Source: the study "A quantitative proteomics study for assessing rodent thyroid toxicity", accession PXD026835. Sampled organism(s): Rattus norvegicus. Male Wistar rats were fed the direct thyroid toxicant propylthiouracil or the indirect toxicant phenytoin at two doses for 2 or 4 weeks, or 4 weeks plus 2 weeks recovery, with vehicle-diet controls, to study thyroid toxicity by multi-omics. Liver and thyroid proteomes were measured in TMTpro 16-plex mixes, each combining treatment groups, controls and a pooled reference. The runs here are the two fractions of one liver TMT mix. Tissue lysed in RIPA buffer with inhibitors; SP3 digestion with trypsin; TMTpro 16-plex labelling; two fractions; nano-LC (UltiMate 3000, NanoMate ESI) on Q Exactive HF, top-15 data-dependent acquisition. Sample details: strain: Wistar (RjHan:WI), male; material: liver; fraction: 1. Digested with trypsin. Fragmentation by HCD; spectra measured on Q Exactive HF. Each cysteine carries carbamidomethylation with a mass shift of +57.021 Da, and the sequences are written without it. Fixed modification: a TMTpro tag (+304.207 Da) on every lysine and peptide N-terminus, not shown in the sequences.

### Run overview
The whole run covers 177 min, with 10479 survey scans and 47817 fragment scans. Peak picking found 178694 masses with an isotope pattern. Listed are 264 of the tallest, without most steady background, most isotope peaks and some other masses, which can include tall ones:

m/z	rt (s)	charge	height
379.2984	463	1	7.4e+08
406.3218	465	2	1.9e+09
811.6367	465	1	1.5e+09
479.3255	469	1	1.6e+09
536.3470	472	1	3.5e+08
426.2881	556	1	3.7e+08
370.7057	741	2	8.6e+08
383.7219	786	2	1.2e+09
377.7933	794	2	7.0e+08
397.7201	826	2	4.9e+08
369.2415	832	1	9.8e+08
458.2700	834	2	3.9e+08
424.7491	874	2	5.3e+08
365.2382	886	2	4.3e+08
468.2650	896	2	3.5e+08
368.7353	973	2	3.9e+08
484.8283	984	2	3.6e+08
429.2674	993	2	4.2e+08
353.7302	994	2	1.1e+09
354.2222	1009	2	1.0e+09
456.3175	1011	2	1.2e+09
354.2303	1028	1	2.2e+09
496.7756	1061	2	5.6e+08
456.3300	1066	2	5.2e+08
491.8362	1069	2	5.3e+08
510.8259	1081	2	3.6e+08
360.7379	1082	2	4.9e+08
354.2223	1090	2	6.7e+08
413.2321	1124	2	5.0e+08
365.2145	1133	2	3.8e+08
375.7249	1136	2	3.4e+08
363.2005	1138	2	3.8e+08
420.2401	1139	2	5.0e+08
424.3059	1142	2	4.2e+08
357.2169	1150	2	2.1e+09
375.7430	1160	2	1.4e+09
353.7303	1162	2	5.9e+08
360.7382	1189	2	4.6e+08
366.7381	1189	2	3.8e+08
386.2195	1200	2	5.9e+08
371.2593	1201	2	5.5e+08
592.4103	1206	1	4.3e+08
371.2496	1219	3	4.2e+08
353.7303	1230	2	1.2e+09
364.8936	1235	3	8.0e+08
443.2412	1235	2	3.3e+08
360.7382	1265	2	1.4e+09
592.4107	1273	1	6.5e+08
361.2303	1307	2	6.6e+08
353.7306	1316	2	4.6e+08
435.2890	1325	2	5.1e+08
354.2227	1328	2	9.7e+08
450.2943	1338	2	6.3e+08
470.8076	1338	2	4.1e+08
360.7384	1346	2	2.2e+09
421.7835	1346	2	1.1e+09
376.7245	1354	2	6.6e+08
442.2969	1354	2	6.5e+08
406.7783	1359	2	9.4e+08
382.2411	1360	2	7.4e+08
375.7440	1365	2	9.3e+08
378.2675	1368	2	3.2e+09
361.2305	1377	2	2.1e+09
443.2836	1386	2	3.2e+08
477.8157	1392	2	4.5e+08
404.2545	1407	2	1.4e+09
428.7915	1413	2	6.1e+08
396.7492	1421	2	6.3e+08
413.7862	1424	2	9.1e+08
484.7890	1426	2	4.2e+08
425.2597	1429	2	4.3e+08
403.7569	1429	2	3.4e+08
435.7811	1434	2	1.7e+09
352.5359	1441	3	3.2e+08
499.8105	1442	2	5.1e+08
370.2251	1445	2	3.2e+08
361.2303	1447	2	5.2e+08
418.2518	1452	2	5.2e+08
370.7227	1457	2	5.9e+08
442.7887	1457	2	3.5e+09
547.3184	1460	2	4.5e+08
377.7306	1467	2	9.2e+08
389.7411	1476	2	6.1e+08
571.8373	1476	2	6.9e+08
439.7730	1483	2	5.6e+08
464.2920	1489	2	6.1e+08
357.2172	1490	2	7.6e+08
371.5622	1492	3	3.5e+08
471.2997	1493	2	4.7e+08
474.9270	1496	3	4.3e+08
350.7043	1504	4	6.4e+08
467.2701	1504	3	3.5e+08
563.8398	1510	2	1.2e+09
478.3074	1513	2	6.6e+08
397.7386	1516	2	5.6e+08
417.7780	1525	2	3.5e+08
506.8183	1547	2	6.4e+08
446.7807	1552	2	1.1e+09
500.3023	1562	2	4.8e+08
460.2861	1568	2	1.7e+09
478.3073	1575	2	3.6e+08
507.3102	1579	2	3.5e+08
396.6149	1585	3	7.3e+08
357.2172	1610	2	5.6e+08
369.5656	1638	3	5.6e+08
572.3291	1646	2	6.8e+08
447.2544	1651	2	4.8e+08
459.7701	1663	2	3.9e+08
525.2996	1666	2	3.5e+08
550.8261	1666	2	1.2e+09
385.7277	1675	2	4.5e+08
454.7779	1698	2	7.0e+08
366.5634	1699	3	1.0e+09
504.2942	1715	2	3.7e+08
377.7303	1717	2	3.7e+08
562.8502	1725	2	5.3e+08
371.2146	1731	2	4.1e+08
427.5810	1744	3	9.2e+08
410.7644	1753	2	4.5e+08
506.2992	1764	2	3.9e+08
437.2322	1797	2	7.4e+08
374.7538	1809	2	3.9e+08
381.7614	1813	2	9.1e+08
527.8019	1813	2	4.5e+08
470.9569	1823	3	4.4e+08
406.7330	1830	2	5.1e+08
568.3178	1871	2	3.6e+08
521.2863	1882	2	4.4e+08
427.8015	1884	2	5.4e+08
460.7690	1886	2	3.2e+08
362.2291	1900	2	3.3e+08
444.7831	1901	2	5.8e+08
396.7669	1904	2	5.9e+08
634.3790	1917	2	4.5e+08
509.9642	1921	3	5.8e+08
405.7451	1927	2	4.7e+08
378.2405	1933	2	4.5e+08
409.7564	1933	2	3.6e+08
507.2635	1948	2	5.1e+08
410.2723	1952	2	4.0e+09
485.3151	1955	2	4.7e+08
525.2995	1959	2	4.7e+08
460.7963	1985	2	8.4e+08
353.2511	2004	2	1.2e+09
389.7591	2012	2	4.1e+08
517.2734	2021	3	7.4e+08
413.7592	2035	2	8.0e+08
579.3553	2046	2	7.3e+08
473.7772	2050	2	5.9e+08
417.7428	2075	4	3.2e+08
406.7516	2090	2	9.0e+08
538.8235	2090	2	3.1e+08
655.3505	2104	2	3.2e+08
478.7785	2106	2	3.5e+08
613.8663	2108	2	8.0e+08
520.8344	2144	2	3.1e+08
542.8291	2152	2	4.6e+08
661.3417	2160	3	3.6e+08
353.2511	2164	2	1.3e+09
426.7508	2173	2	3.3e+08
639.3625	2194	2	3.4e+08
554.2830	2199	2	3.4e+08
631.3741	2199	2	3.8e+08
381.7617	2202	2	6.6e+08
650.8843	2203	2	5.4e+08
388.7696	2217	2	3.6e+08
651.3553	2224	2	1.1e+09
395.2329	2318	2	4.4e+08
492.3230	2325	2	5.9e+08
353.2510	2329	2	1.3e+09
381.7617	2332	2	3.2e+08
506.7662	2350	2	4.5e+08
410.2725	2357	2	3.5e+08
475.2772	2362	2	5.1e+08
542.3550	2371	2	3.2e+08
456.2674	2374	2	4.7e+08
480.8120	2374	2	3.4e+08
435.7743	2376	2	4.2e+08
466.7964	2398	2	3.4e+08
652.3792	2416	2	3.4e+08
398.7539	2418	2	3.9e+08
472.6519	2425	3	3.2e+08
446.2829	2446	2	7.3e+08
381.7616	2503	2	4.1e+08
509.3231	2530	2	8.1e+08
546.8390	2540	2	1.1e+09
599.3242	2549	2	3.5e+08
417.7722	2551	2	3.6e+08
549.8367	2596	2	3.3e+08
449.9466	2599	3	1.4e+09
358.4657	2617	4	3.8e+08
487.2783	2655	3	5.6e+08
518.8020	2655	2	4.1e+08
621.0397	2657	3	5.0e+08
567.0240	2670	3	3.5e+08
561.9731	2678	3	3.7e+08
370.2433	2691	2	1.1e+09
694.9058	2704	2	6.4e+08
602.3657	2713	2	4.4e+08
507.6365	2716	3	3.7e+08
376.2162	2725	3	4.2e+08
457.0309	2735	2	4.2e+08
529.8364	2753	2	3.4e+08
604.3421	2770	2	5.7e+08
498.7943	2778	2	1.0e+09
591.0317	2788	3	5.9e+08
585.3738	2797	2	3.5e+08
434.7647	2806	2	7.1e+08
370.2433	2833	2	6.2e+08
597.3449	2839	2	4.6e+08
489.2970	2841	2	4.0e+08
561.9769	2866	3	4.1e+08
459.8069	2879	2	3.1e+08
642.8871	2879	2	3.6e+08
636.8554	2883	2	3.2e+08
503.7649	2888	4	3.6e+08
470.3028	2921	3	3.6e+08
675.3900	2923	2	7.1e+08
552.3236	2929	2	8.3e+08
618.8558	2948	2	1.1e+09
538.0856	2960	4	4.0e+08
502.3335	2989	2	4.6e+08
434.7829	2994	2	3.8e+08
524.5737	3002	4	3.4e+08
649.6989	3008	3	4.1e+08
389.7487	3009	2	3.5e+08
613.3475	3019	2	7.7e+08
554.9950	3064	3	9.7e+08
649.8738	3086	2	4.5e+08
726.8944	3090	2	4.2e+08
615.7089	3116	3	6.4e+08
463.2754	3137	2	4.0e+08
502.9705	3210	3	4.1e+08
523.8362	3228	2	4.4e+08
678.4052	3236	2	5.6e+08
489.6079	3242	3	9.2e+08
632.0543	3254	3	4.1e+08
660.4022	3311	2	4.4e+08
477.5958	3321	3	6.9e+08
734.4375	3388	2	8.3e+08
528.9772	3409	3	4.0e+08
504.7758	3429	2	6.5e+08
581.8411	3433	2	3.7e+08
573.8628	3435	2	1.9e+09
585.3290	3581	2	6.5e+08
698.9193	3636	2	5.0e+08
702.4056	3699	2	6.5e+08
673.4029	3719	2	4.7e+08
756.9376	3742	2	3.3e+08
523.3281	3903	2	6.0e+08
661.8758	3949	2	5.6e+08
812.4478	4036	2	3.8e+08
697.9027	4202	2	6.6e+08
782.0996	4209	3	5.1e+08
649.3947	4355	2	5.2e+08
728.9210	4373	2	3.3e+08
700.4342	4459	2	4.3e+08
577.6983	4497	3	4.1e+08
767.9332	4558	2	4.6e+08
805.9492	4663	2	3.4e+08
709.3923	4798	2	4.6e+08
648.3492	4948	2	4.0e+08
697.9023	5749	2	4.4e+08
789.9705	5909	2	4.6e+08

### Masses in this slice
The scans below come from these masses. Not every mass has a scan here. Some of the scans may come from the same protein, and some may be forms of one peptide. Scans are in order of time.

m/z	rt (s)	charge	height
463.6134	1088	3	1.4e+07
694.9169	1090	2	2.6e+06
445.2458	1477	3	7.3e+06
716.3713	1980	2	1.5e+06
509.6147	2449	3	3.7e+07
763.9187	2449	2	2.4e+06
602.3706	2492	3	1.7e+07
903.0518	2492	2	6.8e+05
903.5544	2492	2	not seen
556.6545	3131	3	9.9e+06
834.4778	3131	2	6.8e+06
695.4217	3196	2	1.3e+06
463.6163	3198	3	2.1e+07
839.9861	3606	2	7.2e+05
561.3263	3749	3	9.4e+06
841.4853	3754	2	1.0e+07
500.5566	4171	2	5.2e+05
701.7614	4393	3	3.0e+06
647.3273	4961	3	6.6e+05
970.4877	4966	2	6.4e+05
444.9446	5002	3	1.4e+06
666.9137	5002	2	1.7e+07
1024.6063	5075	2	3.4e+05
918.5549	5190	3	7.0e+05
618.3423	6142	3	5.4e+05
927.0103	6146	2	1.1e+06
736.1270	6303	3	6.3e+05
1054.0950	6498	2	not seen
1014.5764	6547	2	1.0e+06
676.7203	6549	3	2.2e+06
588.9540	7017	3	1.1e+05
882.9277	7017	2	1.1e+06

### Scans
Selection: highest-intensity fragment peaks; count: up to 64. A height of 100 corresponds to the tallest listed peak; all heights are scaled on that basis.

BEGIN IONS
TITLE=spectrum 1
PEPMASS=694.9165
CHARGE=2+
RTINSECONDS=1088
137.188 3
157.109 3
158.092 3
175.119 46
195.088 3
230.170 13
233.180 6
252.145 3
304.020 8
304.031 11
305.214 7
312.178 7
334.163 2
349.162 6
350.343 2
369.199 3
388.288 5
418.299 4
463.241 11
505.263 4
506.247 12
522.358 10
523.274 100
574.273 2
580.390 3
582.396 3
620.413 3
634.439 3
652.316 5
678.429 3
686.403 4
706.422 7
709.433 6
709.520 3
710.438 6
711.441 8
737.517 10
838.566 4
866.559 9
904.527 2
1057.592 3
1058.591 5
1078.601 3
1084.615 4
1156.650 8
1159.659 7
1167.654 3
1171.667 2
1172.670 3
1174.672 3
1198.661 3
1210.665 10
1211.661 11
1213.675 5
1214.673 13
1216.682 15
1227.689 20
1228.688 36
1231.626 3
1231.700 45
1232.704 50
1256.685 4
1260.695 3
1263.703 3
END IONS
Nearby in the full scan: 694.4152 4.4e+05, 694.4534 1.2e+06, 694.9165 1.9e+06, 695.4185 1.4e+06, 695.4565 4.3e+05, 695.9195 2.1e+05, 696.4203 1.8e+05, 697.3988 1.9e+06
Peptide call: KEPGGHR - 95%
Protein: Fatty acid synthase (Fasn, P12785)
Ion assignments: 175.12 y1, 312.18 y2, 369.20 y3, 523.27 y5, 652.32 y6, 737.52 b1, 866.56 b2, 157.11 y1-H2O, 158.09 y1-NH3, 506.25 y5-NH3, 709.52 a1, 838.57 a2, 686.40 parent-NH3++, 349.16 int PGGH, 305.21 whole tag

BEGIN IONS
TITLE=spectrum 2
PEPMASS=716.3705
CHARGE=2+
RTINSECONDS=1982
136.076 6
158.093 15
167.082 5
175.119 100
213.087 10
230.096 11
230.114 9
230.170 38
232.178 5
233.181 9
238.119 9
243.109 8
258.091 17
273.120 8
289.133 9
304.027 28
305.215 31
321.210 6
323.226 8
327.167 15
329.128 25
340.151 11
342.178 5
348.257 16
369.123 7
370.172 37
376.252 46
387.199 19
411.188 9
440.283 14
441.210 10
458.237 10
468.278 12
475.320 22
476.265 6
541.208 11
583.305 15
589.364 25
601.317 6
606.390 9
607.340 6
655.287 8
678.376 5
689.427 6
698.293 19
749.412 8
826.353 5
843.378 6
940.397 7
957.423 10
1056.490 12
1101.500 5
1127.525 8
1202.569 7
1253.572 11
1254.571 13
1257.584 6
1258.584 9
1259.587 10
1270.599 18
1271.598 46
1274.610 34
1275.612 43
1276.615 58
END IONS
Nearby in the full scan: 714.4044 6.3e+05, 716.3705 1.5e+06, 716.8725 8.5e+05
Peptide call: AVNQPCAPDR - 99%
Protein: von Willebrand factor A domain-containing protein 8 (Vwa8, A0A0G2K3W1)
Ion assignments: 175.12 y1, 387.20 y3, 458.24 y4, 843.38 y7, 957.42 y8, 1056.49 y9, 376.25 b1, 475.32 b2, 589.36 b3, 158.09 y1-NH3, 273.12 y2-NH3, 370.17 y3-NH3, 441.21 y4-NH3, 698.29 y6-NH3, 826.35 y7-NH3, 940.40 y8-NH3, 348.26 a1, 329.13 int PCA, 342.18 int VNQ, 541.21 int PCAPD, 305.22 whole tag

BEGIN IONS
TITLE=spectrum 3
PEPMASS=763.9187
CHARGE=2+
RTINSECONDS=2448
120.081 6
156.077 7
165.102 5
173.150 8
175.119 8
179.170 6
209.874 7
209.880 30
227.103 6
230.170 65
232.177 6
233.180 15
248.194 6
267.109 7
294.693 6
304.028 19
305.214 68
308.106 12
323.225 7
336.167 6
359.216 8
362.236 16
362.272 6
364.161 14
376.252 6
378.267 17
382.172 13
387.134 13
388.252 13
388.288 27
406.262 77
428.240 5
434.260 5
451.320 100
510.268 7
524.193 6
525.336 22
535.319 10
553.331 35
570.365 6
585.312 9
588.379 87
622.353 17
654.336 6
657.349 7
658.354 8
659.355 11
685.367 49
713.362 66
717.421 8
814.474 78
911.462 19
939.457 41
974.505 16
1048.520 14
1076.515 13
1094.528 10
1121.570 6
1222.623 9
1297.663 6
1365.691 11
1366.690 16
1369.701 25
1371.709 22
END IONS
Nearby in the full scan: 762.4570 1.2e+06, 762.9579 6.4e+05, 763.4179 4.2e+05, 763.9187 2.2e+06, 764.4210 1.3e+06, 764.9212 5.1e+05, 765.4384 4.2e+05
Peptide call: TFCPEHK - 99%
Protein: Fatty acid synthase (Fasn, P12785)
Ion assignments: 451.32 y1, 588.38 y2, 717.42 y3, 814.47 y4, 974.51 y5, 1121.57 y6, 406.26 b1, 553.33 b2, 713.36 b3, 939.46 b5, 1076.52 b6, 570.37 y2-H2O, 535.32 b2-H2O, 378.27 a1, 525.34 a2, 685.37 a3, 911.46 a5, 1048.52 a6, 227.10 int PE, 267.11 int EH, 308.11 int FC, 364.16 int PEH, 387.13 int CPE, 524.19 int CPEH, 120.08 F immonium, 305.21 whole tag

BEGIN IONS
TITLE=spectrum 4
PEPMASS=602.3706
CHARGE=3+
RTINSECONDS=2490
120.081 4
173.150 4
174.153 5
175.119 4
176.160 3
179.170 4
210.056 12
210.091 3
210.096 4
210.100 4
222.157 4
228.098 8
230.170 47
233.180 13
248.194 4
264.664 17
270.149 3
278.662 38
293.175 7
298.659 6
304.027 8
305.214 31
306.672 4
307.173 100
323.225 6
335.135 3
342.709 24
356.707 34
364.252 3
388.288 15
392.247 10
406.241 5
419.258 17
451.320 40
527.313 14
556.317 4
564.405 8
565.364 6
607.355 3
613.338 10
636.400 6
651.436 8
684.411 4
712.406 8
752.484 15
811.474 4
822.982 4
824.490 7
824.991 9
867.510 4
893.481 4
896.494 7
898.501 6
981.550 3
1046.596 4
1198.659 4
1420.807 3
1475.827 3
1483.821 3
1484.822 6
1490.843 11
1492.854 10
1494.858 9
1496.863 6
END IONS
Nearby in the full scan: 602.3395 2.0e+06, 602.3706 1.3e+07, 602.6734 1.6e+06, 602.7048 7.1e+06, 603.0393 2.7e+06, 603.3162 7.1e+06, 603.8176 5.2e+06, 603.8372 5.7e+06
Peptide call: SKNDTSLK - 99%
Protein: Fatty acid synthase (Fasn, P12785)
Ion assignments: 451.32 y1, 564.41 y2, 651.44 y3, 752.48 y4, 867.51 y5, 981.55 y6, 392.25 b1, 527.31 b4++, 364.25 a1, 305.21 whole tag

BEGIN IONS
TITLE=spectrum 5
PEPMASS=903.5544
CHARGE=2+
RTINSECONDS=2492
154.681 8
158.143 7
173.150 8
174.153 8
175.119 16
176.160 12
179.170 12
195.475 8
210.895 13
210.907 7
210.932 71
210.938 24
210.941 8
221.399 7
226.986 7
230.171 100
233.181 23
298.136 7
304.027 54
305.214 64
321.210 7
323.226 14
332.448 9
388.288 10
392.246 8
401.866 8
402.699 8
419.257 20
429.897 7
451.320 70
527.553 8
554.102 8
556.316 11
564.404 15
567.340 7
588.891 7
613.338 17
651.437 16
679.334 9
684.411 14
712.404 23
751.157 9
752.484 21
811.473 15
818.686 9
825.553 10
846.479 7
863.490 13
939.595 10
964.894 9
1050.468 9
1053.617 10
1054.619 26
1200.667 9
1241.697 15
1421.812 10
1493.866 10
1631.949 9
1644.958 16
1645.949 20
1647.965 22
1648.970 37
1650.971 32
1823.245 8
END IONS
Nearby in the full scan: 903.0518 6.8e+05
Peptide call: SKNDTSLK picked at isotope +1 - 85%
Protein: Fatty acid synthase (Fasn, P12785)
Ion assignments: 451.32 y1, 564.40 y2, 651.44 y3, 752.48 y4, 392.25 b1, 1053.62 b4, 1241.70 b6, 305.21 whole tag, 1054.62 b4 isotope

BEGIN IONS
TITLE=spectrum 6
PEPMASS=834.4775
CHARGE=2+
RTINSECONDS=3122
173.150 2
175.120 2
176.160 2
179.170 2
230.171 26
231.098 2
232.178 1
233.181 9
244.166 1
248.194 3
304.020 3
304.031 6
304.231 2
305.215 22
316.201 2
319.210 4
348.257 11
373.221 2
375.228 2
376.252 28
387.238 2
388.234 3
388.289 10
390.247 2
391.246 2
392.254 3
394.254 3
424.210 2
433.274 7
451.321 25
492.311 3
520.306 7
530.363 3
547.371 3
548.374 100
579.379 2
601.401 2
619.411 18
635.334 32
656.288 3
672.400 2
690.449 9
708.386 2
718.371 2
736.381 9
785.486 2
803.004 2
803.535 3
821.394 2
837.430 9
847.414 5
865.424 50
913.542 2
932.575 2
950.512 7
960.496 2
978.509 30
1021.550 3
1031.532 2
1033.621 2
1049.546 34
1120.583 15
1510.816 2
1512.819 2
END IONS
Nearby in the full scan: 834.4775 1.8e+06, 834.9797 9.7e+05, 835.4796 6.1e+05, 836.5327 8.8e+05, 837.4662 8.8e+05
Peptide call: AGSDTELAAPK - 99%
Protein: Fatty acid synthase (Fasn, P12785)
Ion assignments: 451.32 y1, 548.37 y2, 619.41 y3, 690.45 y4, 803.54 y5, 932.58 y6, 1033.62 y7, 376.25 b1, 433.27 b2, 520.31 b3, 635.33 b4, 736.38 b5, 865.42 b6, 978.51 b7, 1049.55 b8, 1120.58 b9, 530.36 y2-H2O, 601.40 y3-H2O, 718.37 b5-H2O, 847.41 b6-H2O, 960.50 b7-H2O, 1031.53 b8-H2O, 348.26 a1, 492.31 a3, 708.39 a5, 837.43 a6, 950.51 a7, 1021.55 a8, 231.10 int TE, 305.22 whole tag

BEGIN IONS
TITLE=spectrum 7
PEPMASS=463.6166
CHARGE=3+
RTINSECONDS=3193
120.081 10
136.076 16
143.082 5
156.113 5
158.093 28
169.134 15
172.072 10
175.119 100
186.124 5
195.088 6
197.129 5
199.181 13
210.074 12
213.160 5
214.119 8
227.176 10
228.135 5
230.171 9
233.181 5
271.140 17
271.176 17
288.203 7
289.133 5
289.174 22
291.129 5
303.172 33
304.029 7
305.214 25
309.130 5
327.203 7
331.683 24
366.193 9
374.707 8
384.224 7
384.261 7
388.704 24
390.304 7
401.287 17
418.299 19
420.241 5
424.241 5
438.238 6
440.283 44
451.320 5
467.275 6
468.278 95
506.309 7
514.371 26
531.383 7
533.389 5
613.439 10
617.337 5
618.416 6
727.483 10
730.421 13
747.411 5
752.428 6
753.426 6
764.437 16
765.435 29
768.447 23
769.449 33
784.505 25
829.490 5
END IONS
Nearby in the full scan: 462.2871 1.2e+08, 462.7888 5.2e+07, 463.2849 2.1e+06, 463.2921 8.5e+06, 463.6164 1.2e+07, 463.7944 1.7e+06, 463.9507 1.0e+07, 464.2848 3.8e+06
Peptide call: YHGNVILLR - 99%
Protein: Fatty acid synthase (Fasn, P12785)
Ion assignments: 175.12 y1, 288.20 y2, 401.29 y3, 514.37 y4, 613.44 y5, 727.48 y6, 784.51 y7, 468.28 b1, 303.17 b2++, 331.68 b3++, 388.70 b4++, 438.24 b5++, 158.09 y1-NH3, 271.18 y2-NH3, 384.26 y3-NH3, 440.28 a1, 172.07 int GN, 186.12 int NV-CO, 195.09 int HG, 199.18 int IL-CO, 213.16 int VI, 214.12 int NV, 227.18 int IL, 271.14 int GNV, 309.13 int HGN, 327.20 int NVI, 384.22 int GNVI, 136.08 Y immonium, 305.21 whole tag

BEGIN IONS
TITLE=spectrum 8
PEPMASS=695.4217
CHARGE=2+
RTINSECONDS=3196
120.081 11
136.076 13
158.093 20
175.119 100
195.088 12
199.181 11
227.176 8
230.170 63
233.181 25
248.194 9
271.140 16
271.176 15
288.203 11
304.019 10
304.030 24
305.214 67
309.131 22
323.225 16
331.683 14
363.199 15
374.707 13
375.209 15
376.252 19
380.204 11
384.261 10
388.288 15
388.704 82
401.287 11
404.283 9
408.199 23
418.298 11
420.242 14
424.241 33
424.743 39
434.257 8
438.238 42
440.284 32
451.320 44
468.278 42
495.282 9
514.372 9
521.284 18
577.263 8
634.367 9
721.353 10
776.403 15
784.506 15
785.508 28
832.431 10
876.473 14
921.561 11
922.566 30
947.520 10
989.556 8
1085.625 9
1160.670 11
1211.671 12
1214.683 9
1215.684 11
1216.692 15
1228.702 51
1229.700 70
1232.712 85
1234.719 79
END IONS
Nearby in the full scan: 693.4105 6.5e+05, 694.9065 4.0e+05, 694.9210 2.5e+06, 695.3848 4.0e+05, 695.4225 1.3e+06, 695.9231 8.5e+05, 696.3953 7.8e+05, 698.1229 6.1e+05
Peptide call: YHGNVILLR picked at isotope +1 - 99%
Protein: Fatty acid synthase (Fasn, P12785)
Ion assignments: 175.12 y1, 288.20 y2, 401.29 y3, 514.37 y4, 784.51 y7, 921.56 y8, 468.28 b1, 776.40 b4, 388.70 b4++, 438.24 b5++, 158.09 y1-NH3, 271.18 y2-NH3, 384.26 y3-NH3, 440.28 a1, 634.37 a3, 271.14 int GNV, 309.13 int HGN, 408.20 int HGNV, 136.08 Y immonium, 305.21 whole tag, 785.51 y7 isotope, 922.57 y8 isotope

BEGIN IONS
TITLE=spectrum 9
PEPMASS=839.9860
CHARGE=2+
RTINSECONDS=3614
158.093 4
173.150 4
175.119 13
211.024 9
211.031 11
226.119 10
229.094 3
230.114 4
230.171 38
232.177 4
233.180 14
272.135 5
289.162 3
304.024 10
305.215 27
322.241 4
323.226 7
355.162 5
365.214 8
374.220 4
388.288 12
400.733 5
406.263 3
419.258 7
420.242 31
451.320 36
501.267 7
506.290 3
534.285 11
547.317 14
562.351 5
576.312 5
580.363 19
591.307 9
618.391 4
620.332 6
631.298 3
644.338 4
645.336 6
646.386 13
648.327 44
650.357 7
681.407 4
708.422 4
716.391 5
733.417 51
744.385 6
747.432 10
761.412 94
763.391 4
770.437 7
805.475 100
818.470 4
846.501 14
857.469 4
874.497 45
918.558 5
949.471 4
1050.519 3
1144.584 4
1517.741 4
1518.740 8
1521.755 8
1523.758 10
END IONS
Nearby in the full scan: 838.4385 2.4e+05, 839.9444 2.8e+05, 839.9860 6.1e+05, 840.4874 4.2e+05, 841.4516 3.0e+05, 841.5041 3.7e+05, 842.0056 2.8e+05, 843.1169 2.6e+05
Peptide call: DNGGLIPQEK - 99%
Protein: Cytochrome P450 1A2 (Cyp1a2, P04799)
Ion assignments: 451.32 y1, 580.36 y2, 708.42 y3, 805.48 y4, 918.56 y5, 420.24 b1, 534.29 b2, 591.31 b3, 648.33 b4, 761.41 b5, 874.50 b6, 562.35 y2-H2O, 631.30 b4-NH3, 744.39 b5-NH3, 857.47 b6-NH3, 506.29 a2, 620.33 a4, 733.42 a5, 846.50 a6, 226.12 int PQ, 229.09 int NGG, 355.16 int PQE, 305.22 whole tag

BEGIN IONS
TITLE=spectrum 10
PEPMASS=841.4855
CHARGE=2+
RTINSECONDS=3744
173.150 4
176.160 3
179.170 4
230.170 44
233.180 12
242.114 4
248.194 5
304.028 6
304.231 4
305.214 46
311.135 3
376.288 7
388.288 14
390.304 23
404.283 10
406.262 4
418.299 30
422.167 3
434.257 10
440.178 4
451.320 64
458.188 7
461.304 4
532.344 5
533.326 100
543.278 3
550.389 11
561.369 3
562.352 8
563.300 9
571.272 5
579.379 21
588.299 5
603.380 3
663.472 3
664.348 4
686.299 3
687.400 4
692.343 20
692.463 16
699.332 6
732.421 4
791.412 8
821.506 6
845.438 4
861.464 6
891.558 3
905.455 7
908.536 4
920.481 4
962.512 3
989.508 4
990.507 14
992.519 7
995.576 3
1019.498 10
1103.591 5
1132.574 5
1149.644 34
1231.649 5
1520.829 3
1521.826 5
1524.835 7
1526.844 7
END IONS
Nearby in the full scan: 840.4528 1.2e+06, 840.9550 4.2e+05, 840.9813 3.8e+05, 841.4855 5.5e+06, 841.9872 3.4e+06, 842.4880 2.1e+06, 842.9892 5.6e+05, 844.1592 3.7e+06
Peptide call: LDPGSSELQK - 99%
Protein: Fatty acid synthase (Fasn, P12785)
Ion assignments: 451.32 y1, 579.38 y2, 692.46 y3, 821.51 y4, 908.54 y5, 995.58 y6, 1149.64 y8, 418.30 b1, 533.33 b2, 687.40 b4, 861.46 b6, 990.51 b7, 1103.59 b8, 1231.65 b9, 561.37 y2-H2O, 562.35 y2-NH3, 390.30 a1, 962.51 a7, 242.11 int PGS, 458.19 int PGSSE, 571.27 int PGSSEL, 305.21 whole tag

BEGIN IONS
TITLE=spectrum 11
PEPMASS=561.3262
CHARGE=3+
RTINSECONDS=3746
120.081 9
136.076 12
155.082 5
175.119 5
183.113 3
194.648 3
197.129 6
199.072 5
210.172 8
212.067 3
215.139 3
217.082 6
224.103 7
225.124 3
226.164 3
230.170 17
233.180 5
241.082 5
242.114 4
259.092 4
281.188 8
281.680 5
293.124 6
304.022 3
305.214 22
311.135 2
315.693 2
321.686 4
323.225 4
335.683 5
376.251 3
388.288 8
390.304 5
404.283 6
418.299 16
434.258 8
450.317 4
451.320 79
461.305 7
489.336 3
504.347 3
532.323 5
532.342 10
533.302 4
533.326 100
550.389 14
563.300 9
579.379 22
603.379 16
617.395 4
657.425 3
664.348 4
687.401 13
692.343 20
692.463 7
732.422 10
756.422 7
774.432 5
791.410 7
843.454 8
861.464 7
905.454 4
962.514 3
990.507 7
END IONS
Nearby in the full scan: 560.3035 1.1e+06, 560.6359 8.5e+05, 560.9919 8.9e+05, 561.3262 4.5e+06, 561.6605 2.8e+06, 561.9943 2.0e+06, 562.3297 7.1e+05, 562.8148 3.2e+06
The same neutral mass as scan 10, at another charge and at about the same time. The peaks in common include that scan's b1, b2, b4, b6, b7, y1, y2 and y3.
Peptide call: LDPGSSELQK - 98%
Protein: Fatty acid synthase (Fasn, P12785)
Ion assignments: 451.32 y1, 226.16 y1++, 579.38 y2, 692.46 y3, 418.30 b1, 533.33 b2, 687.40 b4, 774.43 b5, 861.46 b6, 990.51 b7, 281.68 y2-NH3++, 756.42 b5-H2O, 843.45 b6-H2O, 390.30 a1, 962.51 a7, 155.08 int PG, 199.07 int SE-H2O, 217.08 int SE, 224.10 int PGS-H2O, 242.11 int PGS, 305.21 whole tag

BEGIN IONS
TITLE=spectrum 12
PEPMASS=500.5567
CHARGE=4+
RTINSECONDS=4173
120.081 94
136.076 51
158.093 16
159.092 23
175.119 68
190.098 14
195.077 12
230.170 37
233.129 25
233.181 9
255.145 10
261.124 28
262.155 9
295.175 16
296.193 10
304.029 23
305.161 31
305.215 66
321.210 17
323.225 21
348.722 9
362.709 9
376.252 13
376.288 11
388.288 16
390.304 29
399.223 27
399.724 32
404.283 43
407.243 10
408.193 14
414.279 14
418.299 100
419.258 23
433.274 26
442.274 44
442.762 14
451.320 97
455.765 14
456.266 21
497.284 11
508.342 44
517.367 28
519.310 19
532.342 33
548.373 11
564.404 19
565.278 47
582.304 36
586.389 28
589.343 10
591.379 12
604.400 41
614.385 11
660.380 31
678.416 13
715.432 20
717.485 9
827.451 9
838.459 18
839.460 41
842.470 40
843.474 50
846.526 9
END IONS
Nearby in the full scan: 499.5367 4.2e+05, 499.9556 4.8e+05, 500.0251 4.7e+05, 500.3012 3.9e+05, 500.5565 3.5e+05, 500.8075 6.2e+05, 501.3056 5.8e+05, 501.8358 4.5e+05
Peptide call: not identified

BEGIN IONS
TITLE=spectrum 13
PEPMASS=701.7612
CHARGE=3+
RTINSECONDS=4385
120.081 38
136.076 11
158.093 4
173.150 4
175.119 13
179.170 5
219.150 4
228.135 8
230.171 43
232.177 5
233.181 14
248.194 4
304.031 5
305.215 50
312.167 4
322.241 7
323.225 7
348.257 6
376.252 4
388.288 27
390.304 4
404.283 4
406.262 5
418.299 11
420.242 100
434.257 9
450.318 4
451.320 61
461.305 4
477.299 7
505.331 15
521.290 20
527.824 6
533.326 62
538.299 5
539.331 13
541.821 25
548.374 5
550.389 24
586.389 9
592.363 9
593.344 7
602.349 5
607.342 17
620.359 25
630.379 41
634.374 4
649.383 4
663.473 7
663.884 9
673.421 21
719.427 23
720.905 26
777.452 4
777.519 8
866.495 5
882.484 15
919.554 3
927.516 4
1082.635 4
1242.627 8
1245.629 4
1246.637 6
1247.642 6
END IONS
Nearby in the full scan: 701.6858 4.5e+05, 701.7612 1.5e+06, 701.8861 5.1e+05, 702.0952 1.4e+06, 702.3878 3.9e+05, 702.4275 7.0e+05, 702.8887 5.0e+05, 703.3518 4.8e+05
Peptide call: KSEEMLNLVK - 99%
Protein: Cytochrome P450 1A2 (Cyp1a2, P04799)
Ion assignments: 451.32 y1, 550.39 y2, 663.47 y3, 777.52 y4, 477.30 b3++, 1082.64 b4, 541.82 b4++, 607.34 b5++, 663.88 b6++, 720.91 b7++, 777.45 b8++, 305.22 whole tag

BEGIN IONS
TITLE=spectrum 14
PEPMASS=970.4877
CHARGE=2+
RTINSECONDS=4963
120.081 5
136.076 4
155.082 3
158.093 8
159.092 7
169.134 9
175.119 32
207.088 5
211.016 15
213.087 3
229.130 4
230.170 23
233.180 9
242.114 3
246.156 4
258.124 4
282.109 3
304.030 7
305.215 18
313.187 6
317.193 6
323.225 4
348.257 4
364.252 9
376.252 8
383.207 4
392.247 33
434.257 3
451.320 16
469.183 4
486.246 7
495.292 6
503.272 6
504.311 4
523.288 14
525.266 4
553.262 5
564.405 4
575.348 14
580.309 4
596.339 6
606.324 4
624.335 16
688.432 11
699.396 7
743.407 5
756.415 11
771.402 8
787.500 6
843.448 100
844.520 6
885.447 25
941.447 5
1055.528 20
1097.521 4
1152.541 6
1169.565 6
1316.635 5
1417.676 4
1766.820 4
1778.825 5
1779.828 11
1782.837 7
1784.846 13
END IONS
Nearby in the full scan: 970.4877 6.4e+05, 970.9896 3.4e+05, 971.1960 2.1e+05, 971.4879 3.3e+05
Peptide call: SMTFNPDSGPVWAAR - 99%
Protein: Cytochrome P450 1A2 (Cyp1a2, P04799)
Ion assignments: 175.12 y1, 246.16 y2, 317.19 y3, 503.27 y4, 699.40 y6, 756.42 y7, 843.45 y8, 1055.53 y10, 1169.57 y11, 1316.64 y12, 1417.68 y13, 392.25 b1, 523.29 b2, 624.34 b3, 771.40 b4, 885.45 b5, 1097.52 b7, 158.09 y1-NH3, 229.13 y2-NH3, 486.25 y4-NH3, 941.45 y9-NH3, 1152.54 y11-NH3, 606.32 b3-H2O, 364.25 a1, 495.29 a2, 596.34 a3, 743.41 a4, 155.08 int GP, 213.09 int PD, 242.11 int SGP, 258.12 int WA, 383.21 int PVW, 553.26 int PDSGPV, 120.08 F immonium, 159.09 W immonium, 305.22 whole tag

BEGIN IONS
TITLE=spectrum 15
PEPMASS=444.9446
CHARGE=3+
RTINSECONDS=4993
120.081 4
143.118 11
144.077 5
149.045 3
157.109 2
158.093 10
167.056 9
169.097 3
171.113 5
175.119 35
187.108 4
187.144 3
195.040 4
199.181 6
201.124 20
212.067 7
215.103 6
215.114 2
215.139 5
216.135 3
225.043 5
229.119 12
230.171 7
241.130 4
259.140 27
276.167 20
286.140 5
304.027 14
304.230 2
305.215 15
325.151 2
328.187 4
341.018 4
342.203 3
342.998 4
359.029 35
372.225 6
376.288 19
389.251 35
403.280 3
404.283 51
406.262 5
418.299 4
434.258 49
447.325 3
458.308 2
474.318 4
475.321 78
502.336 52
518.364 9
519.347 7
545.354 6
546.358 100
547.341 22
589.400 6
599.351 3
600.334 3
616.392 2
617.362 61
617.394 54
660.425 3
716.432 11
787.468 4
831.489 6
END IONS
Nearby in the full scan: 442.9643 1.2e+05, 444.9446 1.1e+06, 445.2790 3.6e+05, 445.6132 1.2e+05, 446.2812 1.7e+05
Peptide call: VAAAVDLITR - 99%
Protein: Fatty acid synthase (Fasn, P12785)
Ion assignments: 175.12 y1, 276.17 y2, 389.25 y3, 502.34 y4, 617.36 y5, 716.43 y6, 787.47 y7, 404.28 b1, 475.32 b2, 546.36 b3, 617.39 b4, 831.49 b6, 157.11 y1-H2O, 158.09 y1-NH3, 259.14 y2-NH3, 372.23 y3-NH3, 599.35 y5-H2O, 600.33 y5-NH3, 376.29 a1, 447.33 a2, 518.36 a3, 589.40 a4, 143.12 int AV-CO, 171.11 int AV, 187.11 int VD-CO, 187.14 int IT-CO, 201.12 int DL-CO, 215.10 int VD, 215.14 int IT, 229.12 int DL, 286.14 int AVD, 328.19 int VDL, 342.20 int DLI, 305.22 whole tag

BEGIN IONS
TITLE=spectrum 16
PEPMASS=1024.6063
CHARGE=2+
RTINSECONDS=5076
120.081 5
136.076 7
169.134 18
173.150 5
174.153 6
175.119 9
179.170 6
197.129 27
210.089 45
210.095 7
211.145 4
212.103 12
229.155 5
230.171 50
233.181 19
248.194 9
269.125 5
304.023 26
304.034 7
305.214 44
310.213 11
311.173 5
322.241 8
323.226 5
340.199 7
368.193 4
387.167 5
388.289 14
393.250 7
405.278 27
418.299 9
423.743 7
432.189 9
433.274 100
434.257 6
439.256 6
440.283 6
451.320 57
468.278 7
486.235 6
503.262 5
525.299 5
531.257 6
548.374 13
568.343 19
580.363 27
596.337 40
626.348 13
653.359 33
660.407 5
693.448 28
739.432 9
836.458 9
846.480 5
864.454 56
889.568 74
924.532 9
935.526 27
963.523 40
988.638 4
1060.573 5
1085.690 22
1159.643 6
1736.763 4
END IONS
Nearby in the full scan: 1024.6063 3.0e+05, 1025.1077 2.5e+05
Peptide call: QYGPNVPVPVLEK - 99%
Protein: von Willebrand factor A domain-containing protein 8 (Vwa8, A0A0G2K3W1)
Ion assignments: 451.32 y1, 580.36 y2, 693.45 y3, 889.57 y5, 988.64 y6, 1085.69 y7, 433.27 b1, 596.34 b2, 653.36 b3, 864.45 b5, 963.52 b6, 1060.57 b7, 1159.64 b8, 405.28 a1, 568.34 a2, 836.46 a5, 935.53 a6, 169.13 int VP-CO, 197.13 int VP, 212.10 int PN, 269.13 int GPN, 310.21 int PVL, 311.17 int PNV, 368.19 int GPNV, 393.25 int VPVP, 432.19 int YGPN, 439.26 int PVLE, 136.08 Y immonium, 305.21 whole tag

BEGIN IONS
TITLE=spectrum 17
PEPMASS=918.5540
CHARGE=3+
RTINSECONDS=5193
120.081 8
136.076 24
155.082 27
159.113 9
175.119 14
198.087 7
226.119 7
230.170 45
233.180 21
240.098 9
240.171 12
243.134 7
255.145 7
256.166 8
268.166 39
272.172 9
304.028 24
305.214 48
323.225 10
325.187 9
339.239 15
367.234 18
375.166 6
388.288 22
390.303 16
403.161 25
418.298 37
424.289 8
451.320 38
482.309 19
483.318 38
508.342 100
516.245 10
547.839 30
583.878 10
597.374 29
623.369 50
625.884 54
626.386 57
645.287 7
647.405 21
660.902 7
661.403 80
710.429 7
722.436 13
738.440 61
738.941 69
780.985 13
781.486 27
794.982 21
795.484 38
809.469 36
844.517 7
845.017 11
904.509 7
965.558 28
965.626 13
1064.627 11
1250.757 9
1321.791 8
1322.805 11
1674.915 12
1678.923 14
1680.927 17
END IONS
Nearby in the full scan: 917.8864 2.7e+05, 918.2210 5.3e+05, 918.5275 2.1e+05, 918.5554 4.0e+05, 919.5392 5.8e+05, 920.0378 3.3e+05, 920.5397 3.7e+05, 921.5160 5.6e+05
Peptide call: no reliable match

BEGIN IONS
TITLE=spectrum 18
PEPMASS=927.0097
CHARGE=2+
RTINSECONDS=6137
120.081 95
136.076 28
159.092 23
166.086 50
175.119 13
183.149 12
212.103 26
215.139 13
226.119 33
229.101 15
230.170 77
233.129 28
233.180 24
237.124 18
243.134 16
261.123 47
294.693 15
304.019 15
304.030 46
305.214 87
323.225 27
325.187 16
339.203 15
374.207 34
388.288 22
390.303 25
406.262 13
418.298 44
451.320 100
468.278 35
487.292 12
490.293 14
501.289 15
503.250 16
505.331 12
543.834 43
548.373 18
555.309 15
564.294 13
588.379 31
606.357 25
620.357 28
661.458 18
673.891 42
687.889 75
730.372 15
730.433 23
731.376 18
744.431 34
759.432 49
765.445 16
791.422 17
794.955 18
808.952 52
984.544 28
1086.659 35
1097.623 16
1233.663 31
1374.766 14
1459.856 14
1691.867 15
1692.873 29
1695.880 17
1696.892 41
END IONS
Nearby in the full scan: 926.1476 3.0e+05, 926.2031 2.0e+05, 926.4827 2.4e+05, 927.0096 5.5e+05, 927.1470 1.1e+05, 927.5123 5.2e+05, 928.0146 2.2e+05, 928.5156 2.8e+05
Peptide call: LSDRPQLPYLEAF - 99%
Protein: Cytochrome P450 1A2 (Cyp1a2, P04799) (or a close relative)
Ion assignments: 166.09 y1, 237.12 y2, 1233.66 y10, 418.30 b1, 505.33 b2, 620.36 b3, 501.29 b6++, 606.36 b8++, 1374.77 b9, 687.89 b9++, 744.43 b10++, 808.95 b11++, 759.43 b4-NH3, 984.54 b6-NH3, 1097.62 b7-NH3, 390.30 a1, 339.20 int PQL, 374.21 int LPY, 487.29 int LPYL, 503.25 int PYLE, 120.08 F immonium, 136.08 Y immonium, 305.21 whole tag

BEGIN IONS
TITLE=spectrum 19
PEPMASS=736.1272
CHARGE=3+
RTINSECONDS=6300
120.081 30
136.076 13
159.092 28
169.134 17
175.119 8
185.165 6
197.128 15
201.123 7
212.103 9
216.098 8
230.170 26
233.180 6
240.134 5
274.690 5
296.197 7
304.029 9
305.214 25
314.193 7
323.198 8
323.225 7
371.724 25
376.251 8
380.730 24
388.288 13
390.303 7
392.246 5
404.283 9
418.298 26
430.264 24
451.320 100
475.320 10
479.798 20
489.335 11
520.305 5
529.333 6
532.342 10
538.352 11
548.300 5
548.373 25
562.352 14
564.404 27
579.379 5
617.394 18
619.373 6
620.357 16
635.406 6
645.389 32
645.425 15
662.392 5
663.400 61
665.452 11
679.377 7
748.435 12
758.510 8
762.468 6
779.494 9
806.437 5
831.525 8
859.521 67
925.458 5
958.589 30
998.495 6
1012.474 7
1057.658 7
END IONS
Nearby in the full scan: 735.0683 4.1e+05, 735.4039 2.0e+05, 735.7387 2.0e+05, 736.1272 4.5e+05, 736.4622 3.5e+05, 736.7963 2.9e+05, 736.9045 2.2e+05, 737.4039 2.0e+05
Peptide call: IGSTPVVVLSGLNTIK - 99%
Protein: Cytochrome P450 1A2 (Cyp1a2, P04799) (or a close relative)
Ion assignments: 451.32 y1, 564.40 y2, 665.45 y3, 779.49 y4, 418.30 b1, 475.32 b2, 562.35 b3, 663.40 b4, 859.52 b6, 958.59 b7, 1057.66 b8, 762.47 y4-NH3, 645.39 b4-H2O, 390.30 a1, 635.41 a4, 831.53 a6, 169.13 int PV-CO, 197.13 int PV, 201.12 int LS, 216.10 int NT, 296.20 int PVV, 305.21 whole tag

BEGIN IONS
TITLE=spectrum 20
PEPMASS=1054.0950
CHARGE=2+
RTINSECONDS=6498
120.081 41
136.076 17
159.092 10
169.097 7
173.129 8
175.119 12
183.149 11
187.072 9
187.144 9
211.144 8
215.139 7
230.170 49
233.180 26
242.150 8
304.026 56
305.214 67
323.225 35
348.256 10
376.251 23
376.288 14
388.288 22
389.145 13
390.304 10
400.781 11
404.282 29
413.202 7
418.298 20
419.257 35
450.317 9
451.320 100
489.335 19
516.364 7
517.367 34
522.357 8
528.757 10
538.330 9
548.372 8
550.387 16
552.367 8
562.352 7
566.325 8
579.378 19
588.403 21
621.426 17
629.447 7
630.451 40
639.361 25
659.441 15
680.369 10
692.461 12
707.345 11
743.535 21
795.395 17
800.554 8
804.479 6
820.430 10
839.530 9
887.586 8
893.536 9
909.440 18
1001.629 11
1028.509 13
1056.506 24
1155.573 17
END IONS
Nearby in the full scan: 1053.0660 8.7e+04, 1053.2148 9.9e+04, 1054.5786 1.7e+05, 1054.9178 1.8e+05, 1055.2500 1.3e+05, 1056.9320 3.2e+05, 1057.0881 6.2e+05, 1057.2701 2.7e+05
Peptide call: NFNDNFVLFLQK - 99%
Protein: Cytochrome P450 1A2 (Cyp1a2, P04799)
Ion assignments: 451.32 y1, 579.38 y2, 692.46 y3, 839.53 y4, 419.26 b1, 566.33 b2, 680.37 b3, 795.40 b4, 909.44 b5, 1056.51 b6, 1155.57 b7, 562.35 y2-NH3, 538.33 a2, 1028.51 a6, 120.08 F immonium, 305.21 whole tag

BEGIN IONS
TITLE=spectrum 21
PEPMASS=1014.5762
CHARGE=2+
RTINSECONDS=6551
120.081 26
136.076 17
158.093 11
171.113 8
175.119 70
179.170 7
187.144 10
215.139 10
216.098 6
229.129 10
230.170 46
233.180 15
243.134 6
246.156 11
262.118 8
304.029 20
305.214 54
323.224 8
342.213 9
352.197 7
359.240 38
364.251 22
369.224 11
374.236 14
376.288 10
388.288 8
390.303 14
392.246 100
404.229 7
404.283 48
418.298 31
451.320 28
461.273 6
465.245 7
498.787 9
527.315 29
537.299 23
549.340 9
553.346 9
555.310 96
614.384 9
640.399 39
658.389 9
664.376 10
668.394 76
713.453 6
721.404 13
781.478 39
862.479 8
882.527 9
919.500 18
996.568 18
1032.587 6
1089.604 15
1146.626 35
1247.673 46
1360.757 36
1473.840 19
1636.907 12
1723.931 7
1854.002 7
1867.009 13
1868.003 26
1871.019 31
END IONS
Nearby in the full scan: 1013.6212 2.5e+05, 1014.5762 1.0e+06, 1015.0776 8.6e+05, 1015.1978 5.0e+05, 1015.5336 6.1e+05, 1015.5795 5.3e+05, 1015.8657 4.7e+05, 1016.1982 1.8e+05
Peptide call: SYIITGGLGGFGLELAR - 99%
Protein: Fatty acid synthase (Fasn, P12785)
Ion assignments: 175.12 y1, 246.16 y2, 359.24 y3, 658.39 y6, 862.48 y8, 919.50 y9, 1032.59 y10, 1089.60 y11, 1146.63 y12, 1247.67 y13, 1360.76 y14, 1473.84 y15, 1636.91 y16, 392.25 b1, 555.31 b2, 668.39 b3, 781.48 b4, 882.53 b5, 996.57 b7, 158.09 y1-NH3, 229.13 y2-NH3, 342.21 y3-NH3, 537.30 b2-H2O, 364.25 a1, 527.32 a2, 640.40 a3, 171.11 int GL, 187.14 int IT-CO, 215.14 int IT, 216.10 int TGG, 243.13 int LE, 262.12 int GGF, 120.08 F immonium, 136.08 Y immonium, 305.21 whole tag

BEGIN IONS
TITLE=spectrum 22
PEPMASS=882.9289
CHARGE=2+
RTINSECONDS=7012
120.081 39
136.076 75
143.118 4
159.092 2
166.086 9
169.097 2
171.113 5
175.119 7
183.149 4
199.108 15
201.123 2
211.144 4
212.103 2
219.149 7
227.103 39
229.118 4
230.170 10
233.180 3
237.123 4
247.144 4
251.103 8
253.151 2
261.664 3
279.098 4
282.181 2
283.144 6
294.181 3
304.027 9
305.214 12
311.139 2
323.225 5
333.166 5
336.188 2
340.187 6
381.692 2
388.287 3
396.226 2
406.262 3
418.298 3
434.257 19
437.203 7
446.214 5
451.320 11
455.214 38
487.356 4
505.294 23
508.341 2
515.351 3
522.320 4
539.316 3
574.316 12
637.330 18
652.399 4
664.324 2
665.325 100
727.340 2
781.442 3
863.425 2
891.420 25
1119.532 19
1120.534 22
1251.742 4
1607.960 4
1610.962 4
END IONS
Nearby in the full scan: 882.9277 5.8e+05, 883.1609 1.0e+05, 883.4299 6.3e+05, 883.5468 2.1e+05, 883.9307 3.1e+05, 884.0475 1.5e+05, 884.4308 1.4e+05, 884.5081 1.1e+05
Peptide call: EACPELDYFVAF - 99%
Protein: Fatty acid synthase (Fasn, P12785)
Ion assignments: 166.09 y1, 237.12 y2, 434.26 b1, 505.29 b2, 665.33 b3, 891.42 b5, 1119.53 b7, 406.26 a1, 637.33 a3, 863.43 a5, 143.12 int VA-CO, 171.11 int VA, 199.11 int PE-CO, 201.12 int LD-CO, 219.15 int FV-CO, 227.10 int PE, 229.12 int LD, 247.14 int FV, 251.10 int DY-CO, 279.10 int DY, 283.14 int YF-CO, 311.14 int YF, 340.19 int PEL, 455.21 int PELD, 120.08 F immonium, 136.08 Y immonium, 305.21 whole tag, 1120.53 b7 isotope

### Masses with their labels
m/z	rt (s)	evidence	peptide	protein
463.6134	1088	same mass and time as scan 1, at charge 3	KEPGGHR	Fasn
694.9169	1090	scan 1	KEPGGHR	Fasn
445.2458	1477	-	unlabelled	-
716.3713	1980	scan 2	AVNQPCAPDR	Vwa8
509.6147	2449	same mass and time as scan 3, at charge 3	TFCPEHK	Fasn
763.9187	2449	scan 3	TFCPEHK	Fasn
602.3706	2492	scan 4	SKNDTSLK	Fasn
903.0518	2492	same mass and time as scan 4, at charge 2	SKNDTSLK	Fasn
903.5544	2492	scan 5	SKNDTSLK picked at isotope +1	Fasn
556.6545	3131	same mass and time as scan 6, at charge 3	AGSDTELAAPK	Fasn
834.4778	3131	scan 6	AGSDTELAAPK	Fasn
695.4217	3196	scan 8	YHGNVILLR picked at isotope +1	Fasn
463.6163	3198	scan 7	YHGNVILLR	Fasn
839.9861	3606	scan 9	DNGGLIPQEK	Cyp1a2
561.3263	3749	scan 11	LDPGSSELQK	Fasn
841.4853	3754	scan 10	LDPGSSELQK	Fasn
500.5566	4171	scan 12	unlabelled	-
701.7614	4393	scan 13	KSEEMLNLVK	Cyp1a2
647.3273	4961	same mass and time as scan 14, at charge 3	SMTFNPDSGPVWAAR	Cyp1a2
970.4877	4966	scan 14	SMTFNPDSGPVWAAR	Cyp1a2
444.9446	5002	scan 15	VAAAVDLITR	Fasn
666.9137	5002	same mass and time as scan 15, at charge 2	VAAAVDLITR	Fasn
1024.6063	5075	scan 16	QYGPNVPVPVLEK	Vwa8
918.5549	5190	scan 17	unlabelled	-
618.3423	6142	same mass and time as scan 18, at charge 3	LSDRPQLPYLEAF	Cyp1a2 (or a close relative)
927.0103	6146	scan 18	LSDRPQLPYLEAF	Cyp1a2 (or a close relative)
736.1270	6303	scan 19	IGSTPVVVLSGLNTIK	Cyp1a2 (or a close relative)
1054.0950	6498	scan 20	NFNDNFVLFLQK	Cyp1a2
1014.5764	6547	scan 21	SYIITGGLGGFGLELAR	Fasn
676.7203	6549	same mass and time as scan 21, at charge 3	SYIITGGLGGFGLELAR	Fasn
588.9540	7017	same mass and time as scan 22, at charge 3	EACPELDYFVAF	Fasn
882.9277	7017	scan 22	EACPELDYFVAF	Fasn

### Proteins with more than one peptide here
- Scans 1, 3, 4, 5, 6, 7, 8, 10, 11, 15, 21 and 22: 9 peptides of Fatty acid synthase (Fasn, P12785). These scans cover residues 1455-1461, 1479-1488, 1873-1896, 2002-2013, 2189-2207, 2391-2400 and 2433-2441 of its 2505 residues.
- Scans 2 and 16: 2 peptides of von Willebrand factor A domain-containing protein 8 (Vwa8, A0A0G2K3W1). These scans cover residues 410-419 and 941-953 of its 1905 residues.
- Scans 9, 13, 14, 18, 19 and 20: 6 peptides of Cytochrome P450 1A2 (Cyp1a2, P04799). These scans cover residues 79-94, 121-135, 211-220, 254-265, 295-304 and 357-369 of its 513 residues. 2 of the peptides could also come from a close relative.